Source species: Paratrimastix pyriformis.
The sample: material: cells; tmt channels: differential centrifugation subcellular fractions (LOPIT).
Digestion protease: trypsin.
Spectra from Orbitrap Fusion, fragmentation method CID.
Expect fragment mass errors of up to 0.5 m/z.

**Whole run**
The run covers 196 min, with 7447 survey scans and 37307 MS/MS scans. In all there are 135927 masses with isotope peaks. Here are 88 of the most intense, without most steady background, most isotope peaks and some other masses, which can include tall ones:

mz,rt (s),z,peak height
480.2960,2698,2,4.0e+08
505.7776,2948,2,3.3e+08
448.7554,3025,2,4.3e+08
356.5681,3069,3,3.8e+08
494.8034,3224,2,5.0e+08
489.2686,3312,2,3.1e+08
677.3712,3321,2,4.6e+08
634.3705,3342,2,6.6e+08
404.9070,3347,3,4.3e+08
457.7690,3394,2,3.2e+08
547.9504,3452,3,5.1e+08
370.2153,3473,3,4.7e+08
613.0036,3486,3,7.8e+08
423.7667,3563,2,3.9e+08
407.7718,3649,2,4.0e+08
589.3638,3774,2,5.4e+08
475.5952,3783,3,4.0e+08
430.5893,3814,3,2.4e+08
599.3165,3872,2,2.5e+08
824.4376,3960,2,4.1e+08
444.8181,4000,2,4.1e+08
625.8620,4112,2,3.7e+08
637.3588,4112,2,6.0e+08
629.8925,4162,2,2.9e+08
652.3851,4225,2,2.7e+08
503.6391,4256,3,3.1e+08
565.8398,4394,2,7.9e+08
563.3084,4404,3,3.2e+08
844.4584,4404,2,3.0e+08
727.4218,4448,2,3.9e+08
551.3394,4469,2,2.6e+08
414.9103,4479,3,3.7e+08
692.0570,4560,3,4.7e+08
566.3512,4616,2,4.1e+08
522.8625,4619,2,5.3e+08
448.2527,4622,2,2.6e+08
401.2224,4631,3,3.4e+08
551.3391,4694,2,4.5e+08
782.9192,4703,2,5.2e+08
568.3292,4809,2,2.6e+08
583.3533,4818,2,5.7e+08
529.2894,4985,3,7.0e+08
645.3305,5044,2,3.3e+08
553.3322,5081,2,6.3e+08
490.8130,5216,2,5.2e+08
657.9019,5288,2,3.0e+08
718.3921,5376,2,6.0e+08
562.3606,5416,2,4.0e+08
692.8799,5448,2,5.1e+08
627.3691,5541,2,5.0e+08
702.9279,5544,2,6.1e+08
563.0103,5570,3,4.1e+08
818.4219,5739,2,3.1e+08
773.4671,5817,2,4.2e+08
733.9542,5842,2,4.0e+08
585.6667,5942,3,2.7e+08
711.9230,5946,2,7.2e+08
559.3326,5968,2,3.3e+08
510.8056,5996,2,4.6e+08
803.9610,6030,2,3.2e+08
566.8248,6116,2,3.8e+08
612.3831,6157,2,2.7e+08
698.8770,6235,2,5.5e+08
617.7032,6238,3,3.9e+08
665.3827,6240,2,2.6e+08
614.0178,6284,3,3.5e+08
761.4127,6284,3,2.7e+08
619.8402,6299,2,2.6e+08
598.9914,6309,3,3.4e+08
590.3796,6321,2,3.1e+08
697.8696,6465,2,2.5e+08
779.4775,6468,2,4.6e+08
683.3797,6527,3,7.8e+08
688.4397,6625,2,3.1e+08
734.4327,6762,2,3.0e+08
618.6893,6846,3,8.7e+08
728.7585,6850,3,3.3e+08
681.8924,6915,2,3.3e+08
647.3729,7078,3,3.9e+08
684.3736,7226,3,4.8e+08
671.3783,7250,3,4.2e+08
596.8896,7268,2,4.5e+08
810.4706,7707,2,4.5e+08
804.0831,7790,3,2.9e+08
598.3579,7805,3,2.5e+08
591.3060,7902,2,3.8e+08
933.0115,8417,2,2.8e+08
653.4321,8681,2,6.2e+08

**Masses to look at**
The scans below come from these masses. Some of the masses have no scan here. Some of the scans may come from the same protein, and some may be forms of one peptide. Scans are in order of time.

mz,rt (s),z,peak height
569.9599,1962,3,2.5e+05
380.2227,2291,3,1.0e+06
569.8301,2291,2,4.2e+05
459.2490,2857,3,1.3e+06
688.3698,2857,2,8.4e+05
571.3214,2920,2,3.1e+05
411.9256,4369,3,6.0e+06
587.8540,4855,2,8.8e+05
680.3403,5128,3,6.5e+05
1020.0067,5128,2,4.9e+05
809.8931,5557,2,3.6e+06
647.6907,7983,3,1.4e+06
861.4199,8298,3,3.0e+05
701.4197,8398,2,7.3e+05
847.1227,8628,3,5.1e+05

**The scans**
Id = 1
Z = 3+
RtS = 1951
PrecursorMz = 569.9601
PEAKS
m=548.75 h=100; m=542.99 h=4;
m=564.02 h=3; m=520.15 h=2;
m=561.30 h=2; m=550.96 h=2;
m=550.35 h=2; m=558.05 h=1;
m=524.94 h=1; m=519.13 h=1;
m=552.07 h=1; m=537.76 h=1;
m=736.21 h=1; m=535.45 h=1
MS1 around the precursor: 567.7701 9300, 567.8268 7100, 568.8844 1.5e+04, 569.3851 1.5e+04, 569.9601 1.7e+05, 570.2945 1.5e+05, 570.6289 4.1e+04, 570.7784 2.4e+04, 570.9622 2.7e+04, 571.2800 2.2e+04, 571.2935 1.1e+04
Assignment: [TMT6plex]-SREELQQQM[Oxidation]ASR
How sure: toss-up, 60%
From: Protein ZIP4 homolog (PAPYR_5600, A0ABQ8ULQ6), if the peptide is right
Fragment assignments:
564.02	precursor-H2O+++

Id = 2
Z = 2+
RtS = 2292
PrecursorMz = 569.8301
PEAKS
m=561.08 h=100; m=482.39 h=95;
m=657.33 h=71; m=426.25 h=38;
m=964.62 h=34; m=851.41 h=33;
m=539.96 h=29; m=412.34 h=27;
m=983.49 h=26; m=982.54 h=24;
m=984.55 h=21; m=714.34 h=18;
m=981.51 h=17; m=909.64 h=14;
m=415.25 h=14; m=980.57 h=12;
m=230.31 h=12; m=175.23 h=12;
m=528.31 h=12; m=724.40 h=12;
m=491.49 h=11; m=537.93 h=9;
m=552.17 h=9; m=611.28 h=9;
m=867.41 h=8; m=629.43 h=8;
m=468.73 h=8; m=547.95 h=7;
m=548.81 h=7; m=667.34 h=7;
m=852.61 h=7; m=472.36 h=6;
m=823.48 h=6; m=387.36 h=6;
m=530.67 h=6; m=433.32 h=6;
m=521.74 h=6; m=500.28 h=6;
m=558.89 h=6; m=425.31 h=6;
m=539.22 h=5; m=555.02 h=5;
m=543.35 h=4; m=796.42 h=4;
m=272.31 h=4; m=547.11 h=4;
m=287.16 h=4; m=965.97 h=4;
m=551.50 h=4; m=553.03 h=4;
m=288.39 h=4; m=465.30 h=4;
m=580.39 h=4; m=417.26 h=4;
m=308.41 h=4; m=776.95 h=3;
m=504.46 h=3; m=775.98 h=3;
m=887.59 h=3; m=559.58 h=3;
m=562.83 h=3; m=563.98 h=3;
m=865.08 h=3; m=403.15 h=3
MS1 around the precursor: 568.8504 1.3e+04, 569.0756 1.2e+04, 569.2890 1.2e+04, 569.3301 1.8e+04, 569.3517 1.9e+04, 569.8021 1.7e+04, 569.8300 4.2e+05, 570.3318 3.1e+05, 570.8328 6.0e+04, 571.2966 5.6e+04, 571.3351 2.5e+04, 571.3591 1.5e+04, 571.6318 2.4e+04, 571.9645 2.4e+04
Assignment: [TMT6plex]-GQIEGHIR
How sure: near certain, 99%
From: Ribosome maturation protein SBDS (PAPYR_10528, A0ABQ8U9J8)
Fragment assignments:
175.23	y1+
287.16	b1+
387.36	a2+
415.25	b2+
425.31	y3+
426.25	b6++
465.30	y4-NH3+
482.39	y4+
500.28	a3+
528.31	b3+
561.08	precursor-H2O++
611.28	y5+
657.33	b4+
714.34	b5+
724.40	y6+
823.48	a6+
851.41	b6+
852.61	b6+ isotope
964.62	b7+

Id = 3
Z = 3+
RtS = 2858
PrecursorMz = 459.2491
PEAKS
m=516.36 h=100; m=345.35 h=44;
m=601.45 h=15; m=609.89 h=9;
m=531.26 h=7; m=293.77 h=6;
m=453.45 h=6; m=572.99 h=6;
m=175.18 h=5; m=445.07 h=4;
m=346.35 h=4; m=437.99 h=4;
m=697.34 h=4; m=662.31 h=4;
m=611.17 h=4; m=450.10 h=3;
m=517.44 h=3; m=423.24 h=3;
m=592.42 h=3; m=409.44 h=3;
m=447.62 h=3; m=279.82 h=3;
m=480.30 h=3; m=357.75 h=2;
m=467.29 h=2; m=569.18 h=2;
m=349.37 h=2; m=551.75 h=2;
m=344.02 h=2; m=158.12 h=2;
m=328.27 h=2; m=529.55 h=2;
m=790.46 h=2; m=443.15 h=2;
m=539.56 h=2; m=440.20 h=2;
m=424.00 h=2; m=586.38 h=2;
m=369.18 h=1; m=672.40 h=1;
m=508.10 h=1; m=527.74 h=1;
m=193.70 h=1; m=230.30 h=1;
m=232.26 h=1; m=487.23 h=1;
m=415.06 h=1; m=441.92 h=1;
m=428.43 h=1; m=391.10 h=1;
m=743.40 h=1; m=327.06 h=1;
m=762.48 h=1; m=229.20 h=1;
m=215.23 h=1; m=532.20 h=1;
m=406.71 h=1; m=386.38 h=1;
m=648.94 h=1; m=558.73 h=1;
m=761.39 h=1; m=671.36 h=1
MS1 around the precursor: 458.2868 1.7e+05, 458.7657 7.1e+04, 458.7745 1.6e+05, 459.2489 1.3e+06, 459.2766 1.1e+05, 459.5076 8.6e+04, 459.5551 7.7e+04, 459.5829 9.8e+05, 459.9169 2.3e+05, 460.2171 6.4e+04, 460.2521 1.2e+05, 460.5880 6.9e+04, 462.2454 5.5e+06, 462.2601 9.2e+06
Assignment: [TMT6plex]-RAEQMADLGR
How sure: near certain, 99%
From: CDK5 regulatory subunit-associated protein 3 (PAPYR_170, A0ABQ8UWW2)
Fragment assignments:
175.18	y1+
293.77	b3++
345.35	y3+
357.75	b4++
423.24	b5++
516.36	b7++
531.26	y5+
532.20	y5+ isotope
572.99	b8++
601.45	b9++
662.31	y6+
697.34	b4-NH3+

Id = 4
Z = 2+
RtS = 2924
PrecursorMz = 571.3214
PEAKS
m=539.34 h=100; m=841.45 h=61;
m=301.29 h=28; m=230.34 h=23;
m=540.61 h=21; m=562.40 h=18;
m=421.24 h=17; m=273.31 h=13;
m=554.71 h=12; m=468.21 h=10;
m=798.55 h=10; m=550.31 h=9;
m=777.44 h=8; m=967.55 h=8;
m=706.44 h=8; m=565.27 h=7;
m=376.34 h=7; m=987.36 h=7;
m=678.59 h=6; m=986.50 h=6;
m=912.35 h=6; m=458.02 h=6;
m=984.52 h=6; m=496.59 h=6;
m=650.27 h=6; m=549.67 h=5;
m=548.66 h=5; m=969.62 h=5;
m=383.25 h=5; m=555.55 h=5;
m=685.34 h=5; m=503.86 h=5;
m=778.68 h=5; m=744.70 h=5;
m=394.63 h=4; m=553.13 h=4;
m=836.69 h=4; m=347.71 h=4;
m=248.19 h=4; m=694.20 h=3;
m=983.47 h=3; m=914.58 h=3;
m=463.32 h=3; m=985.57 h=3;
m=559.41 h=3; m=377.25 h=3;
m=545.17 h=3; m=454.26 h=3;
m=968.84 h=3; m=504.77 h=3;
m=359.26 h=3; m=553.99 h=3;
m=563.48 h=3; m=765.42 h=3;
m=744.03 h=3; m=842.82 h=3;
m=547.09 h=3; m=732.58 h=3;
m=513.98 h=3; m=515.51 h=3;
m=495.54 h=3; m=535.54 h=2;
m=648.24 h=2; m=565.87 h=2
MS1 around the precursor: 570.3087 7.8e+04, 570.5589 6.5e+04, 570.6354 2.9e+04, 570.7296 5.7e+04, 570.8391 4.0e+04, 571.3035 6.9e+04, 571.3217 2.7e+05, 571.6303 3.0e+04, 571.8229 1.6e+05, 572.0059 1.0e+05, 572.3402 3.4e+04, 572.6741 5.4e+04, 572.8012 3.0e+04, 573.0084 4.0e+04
Assignment: [TMT6plex]-APPAQAAMR
How sure: very likely, 95%
From: RNA-binding protein 25 (PAPYR_11312, A0ABQ8U8Z2)
Fragment assignments:
273.31	a1+
301.29	b1+
359.26	y3-H2O+
421.24	y8++
562.40	precursor-H2O++
765.42	b6+
841.45	y8+
967.55	b8+

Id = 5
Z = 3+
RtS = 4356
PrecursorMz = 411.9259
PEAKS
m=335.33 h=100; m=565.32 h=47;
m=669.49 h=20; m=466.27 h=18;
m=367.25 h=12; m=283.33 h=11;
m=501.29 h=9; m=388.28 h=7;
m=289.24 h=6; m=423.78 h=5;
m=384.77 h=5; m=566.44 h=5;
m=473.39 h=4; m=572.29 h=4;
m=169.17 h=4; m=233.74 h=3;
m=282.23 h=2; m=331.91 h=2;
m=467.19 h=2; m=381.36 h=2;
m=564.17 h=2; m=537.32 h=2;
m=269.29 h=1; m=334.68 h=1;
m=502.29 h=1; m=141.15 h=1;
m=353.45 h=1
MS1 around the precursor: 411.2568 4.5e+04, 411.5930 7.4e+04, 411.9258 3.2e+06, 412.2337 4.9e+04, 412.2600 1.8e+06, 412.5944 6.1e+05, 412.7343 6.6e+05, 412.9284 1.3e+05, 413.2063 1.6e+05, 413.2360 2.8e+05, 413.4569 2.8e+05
Assignment: [TMT6plex]-VHVPALVGGR
How sure: near certain, 99%
From: EGF-like domain-containing protein (PAPYR_5068, A0ABQ8UMT4)
Fragment assignments:
233.74	b2++
283.33	b3++
289.24	y3+
331.91	b4++
335.33	y7++
367.25	b5++
384.77	y8++
388.28	y4+
423.78	b6++
466.27	b2+
467.19	b2+ isotope
473.39	b7++
501.29	y5+
502.29	y5+ isotope
565.32	b3+
566.44	b3+ isotope
572.29	y6+
669.49	y7+

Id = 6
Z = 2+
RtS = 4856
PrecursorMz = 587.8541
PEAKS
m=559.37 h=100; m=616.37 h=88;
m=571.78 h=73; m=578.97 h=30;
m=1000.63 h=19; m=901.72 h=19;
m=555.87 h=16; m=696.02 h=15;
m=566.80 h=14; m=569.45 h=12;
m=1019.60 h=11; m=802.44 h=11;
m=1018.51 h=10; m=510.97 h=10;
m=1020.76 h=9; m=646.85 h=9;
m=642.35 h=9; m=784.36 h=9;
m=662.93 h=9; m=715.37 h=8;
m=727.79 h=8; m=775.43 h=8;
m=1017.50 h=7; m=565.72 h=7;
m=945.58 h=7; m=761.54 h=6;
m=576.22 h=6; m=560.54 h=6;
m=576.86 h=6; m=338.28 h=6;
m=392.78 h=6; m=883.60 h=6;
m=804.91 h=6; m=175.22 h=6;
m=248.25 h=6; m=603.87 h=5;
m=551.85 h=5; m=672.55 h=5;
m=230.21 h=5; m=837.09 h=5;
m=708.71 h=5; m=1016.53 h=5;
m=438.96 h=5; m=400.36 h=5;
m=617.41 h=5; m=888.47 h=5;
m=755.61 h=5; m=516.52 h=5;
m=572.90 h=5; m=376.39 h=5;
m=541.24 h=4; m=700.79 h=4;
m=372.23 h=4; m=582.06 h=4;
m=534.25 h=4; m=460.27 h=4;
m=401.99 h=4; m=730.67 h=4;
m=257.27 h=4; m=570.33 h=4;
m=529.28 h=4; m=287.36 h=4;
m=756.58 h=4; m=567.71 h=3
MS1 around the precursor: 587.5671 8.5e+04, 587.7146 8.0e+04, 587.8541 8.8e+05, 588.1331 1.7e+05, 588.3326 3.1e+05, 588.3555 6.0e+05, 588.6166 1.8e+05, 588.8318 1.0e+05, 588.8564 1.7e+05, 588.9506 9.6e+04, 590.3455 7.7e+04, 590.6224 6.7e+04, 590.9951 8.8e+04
Assignment: [TMT6plex]-GLTDVSVVR
How sure: near certain, 99%
From: Ribosome maturation protein SBDS (PAPYR_10528, A0ABQ8U9J8)
Fragment assignments:
175.22	y1+
257.27	y2-NH3+
372.23	a2+
400.36	b2+
460.27	y4+
559.37	y5+
560.54	y5+ isotope
578.97	precursor-H2O++
616.37	b4+
617.41	b4+ isotope
715.37	b5+
775.43	y7+
784.36	b6-H2O+
802.44	b6+
883.60	b7-H2O+
888.47	y8+
1000.63	b8+

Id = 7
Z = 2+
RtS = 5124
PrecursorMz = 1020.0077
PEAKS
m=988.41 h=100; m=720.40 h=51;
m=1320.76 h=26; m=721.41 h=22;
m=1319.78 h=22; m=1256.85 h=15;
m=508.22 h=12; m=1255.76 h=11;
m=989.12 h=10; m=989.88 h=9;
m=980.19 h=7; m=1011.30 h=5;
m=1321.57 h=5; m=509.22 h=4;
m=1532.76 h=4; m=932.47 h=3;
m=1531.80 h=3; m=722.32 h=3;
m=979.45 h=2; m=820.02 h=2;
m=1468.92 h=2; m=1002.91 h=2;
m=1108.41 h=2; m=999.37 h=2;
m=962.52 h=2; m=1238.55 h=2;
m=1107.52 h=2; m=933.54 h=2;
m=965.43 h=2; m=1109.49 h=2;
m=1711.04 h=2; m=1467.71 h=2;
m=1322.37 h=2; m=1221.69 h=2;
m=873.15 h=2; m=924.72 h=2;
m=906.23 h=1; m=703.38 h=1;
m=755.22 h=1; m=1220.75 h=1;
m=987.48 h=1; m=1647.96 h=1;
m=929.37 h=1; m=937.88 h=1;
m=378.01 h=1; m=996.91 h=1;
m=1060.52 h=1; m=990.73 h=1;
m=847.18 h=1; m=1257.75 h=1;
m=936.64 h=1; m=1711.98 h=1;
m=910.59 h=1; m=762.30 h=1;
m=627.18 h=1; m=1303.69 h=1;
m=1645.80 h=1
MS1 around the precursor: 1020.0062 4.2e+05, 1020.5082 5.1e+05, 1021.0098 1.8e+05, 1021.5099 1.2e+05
Assignment: [TMT6plex]-VTM[Oxidation]NQIGASGDPDLYGR
How sure: very likely, 90%
From: EGF-like domain-containing protein (PAPYR_5068, A0ABQ8UMT4)
Fragment assignments:
508.22	y4+
509.22	y4+ isotope
720.40	y6+
721.41	y6+ isotope
932.47	b6+
933.54	b6+ isotope
962.52	y9-NH3+
979.45	y9+
1011.30	precursor-H2O++
1319.78	b11+
1531.80	b13+

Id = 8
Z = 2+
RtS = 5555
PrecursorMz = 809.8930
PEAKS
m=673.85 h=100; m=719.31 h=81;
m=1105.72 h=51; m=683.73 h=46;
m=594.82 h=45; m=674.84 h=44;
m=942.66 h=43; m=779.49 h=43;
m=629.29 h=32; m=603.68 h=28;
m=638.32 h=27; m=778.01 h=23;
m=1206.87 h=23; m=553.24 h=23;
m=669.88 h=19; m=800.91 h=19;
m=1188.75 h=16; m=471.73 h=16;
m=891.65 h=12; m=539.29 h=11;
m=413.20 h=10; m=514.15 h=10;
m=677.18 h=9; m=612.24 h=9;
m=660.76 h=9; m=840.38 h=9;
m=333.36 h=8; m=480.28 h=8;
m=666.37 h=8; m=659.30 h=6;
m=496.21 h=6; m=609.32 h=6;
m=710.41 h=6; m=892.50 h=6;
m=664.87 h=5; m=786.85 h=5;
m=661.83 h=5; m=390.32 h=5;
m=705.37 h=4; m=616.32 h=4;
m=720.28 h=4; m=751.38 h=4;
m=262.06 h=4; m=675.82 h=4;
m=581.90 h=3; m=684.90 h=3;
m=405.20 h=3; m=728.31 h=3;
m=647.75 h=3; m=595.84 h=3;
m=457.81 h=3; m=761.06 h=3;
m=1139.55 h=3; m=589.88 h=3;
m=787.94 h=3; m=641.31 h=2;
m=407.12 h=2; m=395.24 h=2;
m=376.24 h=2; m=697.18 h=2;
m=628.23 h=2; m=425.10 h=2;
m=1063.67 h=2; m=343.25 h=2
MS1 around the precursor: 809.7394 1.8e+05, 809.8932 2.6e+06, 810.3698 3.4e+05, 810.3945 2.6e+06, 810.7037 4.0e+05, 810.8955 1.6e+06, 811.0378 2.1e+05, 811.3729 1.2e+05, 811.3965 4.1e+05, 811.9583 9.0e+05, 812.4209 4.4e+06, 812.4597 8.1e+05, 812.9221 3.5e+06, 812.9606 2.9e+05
Assignment: [TMT6plex]-LHEGIYYTC[Carbamidomethyl]AY
How sure: near certain, 99%
From: EGF-like domain-containing protein (PAPYR_5068, A0ABQ8UMT4)
Fragment assignments:
343.25	b1+
395.24	y3-H2O+
413.20	y3+
471.73	b6++
480.28	b2+
496.21	y4-H2O+
514.15	y4+
553.24	b7++
609.32	b3+
638.32	a4+
659.30	y5-H2O+
666.37	b4+
677.18	y5+
683.73	b9++
719.31	b10++
779.49	b5+
800.91	precursor-H2O++
840.38	y6+
942.66	b6+
1105.72	b7+
1139.55	y9+
1188.75	b8-H2O+
1206.87	b8+

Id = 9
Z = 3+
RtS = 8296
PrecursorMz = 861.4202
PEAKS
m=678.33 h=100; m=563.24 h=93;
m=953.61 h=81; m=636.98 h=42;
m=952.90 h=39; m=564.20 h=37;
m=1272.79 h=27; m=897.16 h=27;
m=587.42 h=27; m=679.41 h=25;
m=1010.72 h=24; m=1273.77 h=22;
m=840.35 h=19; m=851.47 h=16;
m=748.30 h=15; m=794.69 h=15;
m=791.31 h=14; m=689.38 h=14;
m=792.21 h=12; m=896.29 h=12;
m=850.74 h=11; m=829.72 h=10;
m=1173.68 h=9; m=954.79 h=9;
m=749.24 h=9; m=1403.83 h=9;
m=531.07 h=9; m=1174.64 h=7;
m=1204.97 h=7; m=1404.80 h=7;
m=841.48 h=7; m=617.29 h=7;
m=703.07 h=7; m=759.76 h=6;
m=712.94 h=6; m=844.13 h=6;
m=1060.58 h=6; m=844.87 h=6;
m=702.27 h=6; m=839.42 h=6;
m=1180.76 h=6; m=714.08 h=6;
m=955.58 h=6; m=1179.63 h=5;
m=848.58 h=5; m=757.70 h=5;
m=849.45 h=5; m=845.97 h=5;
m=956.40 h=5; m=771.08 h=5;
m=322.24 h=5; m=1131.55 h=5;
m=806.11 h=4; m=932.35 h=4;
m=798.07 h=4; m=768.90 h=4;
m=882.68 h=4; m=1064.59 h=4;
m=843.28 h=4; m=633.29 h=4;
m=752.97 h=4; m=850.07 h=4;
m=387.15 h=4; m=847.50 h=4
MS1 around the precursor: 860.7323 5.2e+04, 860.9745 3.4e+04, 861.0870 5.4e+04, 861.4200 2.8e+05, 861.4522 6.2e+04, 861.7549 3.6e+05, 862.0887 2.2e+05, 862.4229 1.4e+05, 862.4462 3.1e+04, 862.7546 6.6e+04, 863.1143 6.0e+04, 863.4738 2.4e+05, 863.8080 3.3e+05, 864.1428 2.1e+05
Assignment: [TMT6plex]-AESTADQQLVMDC[Carbamidomethyl]LIDPGSFR
How sure: near certain, 99%
From: Ribosome maturation protein SBDS (PAPYR_10528, A0ABQ8U9J8)
Fragment assignments:
322.24	y2+
531.07	b8++
563.24	y5+
564.20	y5+ isotope
587.42	b9++
636.98	b10++
678.33	y6+
679.41	y6+ isotope
689.38	b5+
702.27	b11++
791.31	y7+
840.35	b13++
896.29	b14++
932.35	b7+
952.90	b15++
1010.72	b16++
1060.58	b8+
1064.59	y9+
1173.68	b9+
1174.64	b9+ isotope
1179.63	y10+
1272.79	b10+
1273.77	b10+ isotope
1403.83	b11+
1404.80	b11+ isotope

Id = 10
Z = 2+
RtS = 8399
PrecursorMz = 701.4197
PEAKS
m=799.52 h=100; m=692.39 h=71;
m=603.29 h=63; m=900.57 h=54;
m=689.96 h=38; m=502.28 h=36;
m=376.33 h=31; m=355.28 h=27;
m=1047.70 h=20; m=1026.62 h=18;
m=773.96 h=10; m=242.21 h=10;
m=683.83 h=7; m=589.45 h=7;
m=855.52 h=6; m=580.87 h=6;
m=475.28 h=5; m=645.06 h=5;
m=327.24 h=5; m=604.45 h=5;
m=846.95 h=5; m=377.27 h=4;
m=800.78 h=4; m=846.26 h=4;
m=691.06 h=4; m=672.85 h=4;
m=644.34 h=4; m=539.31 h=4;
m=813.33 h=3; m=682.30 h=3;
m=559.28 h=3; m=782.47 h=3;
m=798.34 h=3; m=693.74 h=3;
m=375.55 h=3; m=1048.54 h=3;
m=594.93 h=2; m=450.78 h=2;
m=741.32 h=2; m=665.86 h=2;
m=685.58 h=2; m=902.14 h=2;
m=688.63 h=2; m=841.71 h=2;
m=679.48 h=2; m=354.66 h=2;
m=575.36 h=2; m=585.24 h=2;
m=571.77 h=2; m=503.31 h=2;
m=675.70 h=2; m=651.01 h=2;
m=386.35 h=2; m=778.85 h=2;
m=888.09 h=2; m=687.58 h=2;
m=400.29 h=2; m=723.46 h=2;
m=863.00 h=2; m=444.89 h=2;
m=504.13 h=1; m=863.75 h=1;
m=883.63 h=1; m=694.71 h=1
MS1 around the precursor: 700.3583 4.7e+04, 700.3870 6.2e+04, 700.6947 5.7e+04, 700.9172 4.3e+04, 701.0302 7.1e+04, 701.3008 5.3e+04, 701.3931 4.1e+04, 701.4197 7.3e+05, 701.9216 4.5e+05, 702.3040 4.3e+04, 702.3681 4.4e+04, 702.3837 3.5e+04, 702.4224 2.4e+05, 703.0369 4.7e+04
Assignment: [Acetyl]-AQIFTPINVK[TMT6plex]
How sure: near certain, 99%
From: Ribosome maturation protein SBDS (PAPYR_10528, A0ABQ8U9J8)
Fragment assignments:
242.21	b2+
327.24	a3+
355.28	b3+
376.33	y1+
377.27	y1+ isotope
475.28	y2+
502.28	b4+
503.31	b4+ isotope
580.87	y8++
589.45	y3+
603.29	b5+
604.45	b5+ isotope
645.06	y9++
685.58	y4-NH3+
692.39	precursor-H2O++
782.47	y5-NH3+
799.52	y5+
900.57	y6+
1026.62	b9+
1047.70	y7+
1048.54	y7+ isotope

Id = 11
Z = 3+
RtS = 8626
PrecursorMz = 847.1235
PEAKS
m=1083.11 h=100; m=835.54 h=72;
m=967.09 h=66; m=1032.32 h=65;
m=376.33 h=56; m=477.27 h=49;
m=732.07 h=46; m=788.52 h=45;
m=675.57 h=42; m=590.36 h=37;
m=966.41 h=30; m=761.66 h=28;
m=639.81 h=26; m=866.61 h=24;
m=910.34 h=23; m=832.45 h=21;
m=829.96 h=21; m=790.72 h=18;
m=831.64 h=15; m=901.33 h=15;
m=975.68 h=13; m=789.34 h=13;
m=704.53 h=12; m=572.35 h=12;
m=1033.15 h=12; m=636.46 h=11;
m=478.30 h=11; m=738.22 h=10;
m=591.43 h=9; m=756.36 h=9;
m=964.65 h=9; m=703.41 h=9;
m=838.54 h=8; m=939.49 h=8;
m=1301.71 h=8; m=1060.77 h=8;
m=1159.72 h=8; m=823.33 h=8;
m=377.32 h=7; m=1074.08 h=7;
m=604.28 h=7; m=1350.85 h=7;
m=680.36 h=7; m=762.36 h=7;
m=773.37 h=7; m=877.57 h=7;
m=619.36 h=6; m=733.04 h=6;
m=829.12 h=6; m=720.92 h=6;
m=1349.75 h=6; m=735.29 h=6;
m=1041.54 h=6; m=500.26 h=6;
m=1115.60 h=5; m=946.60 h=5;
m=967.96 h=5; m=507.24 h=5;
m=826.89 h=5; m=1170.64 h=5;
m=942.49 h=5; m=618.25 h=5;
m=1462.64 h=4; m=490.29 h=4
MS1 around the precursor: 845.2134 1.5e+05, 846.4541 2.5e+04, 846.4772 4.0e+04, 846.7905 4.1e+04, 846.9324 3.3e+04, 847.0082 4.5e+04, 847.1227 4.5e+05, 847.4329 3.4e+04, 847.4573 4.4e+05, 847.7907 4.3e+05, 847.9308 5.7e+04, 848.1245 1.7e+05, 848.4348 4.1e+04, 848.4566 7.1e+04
Assignment: [TMT6plex]-QMEMGDSQAAALISSSLLTK[TMT6plex]
How sure: near certain, 99%
From: CDK5 regulatory subunit-associated protein 3 (PAPYR_170, A0ABQ8UWW2)
Fragment assignments:
376.33	y1+
377.32	y1+ isotope
477.27	y2+
478.30	y2+ isotope
572.35	y3-H2O+
590.36	y3+
591.43	y3+ isotope
618.25	b3+
639.81	b10++
675.57	b11++
703.41	y4+
732.07	b12++
788.52	b13++
790.72	y5+
866.61	b15-H2O++
877.57	y6+
946.60	y7-H2O+
964.65	y7+
966.41	b17-H2O++
975.68	b17++
1032.32	b18++
1060.77	y8-NH3+
1349.75	b11+
1462.64	b12+

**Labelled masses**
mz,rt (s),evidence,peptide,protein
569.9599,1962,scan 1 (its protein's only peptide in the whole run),[TMT6plex]-SREELQQQM[Oxidation]ASR (uncertain),"Protein ZIP4 homolog (A0ABQ8ULQ6), if the peptide is right (rests on one peptide)"
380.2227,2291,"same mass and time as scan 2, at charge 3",[TMT6plex]-GQIEGHIR,Ribosome maturation protein SBDS (A0ABQ8U9J8)
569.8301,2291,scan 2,[TMT6plex]-GQIEGHIR,Ribosome maturation protein SBDS (A0ABQ8U9J8)
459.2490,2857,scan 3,[TMT6plex]-RAEQMADLGR,CDK5 regulatory subunit-associated protein 3 (A0ABQ8UWW2)
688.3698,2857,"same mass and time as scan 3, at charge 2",[TMT6plex]-RAEQMADLGR,CDK5 regulatory subunit-associated protein 3 (A0ABQ8UWW2)
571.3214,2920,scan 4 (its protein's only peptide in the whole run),[TMT6plex]-APPAQAAMR,RNA-binding protein 25 (A0ABQ8U8Z2) (rests on one peptide)
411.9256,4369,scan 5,[TMT6plex]-VHVPALVGGR,EGF-like domain-containing protein (A0ABQ8UMT4)
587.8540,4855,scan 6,[TMT6plex]-GLTDVSVVR,Ribosome maturation protein SBDS (A0ABQ8U9J8)
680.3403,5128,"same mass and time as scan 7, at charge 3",[TMT6plex]-VTM[Oxidation]NQIGASGDPDLYGR,EGF-like domain-containing protein (A0ABQ8UMT4)
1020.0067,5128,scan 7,[TMT6plex]-VTM[Oxidation]NQIGASGDPDLYGR,EGF-like domain-containing protein (A0ABQ8UMT4)
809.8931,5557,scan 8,[TMT6plex]-LHEGIYYTC[Carbamidomethyl]AY,EGF-like domain-containing protein (A0ABQ8UMT4)
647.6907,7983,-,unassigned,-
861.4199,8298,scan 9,[TMT6plex]-AESTADQQLVMDC[Carbamidomethyl]LIDPGSFR,Ribosome maturation protein SBDS (A0ABQ8U9J8)
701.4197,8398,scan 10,[Acetyl]-AQIFTPINVK[TMT6plex],Ribosome maturation protein SBDS (A0ABQ8U9J8)
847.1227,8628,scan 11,[TMT6plex]-QMEMGDSQAAALISSSLLTK[TMT6plex],CDK5 regulatory subunit-associated protein 3 (A0ABQ8UWW2)

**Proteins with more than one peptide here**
- Scans 2, 6, 9 and 10: 4 peptides of Ribosome maturation protein SBDS (PAPYR_10528, A0ABQ8U9J8). These scans cover residues 2-20, 190-197 and 201-221 of its 334 residues.
- Scans 3 and 11: 2 peptides of CDK5 regulatory subunit-associated protein 3 (PAPYR_170, A0ABQ8UWW2). These scans cover residues 416-435 and 510-519 of its 568 residues.
- Scans 5, 7 and 8: 3 peptides of EGF-like domain-containing protein (PAPYR_5068, A0ABQ8UMT4). These scans cover residues 92-108, 531-541 and 666-675 of its 852 residues.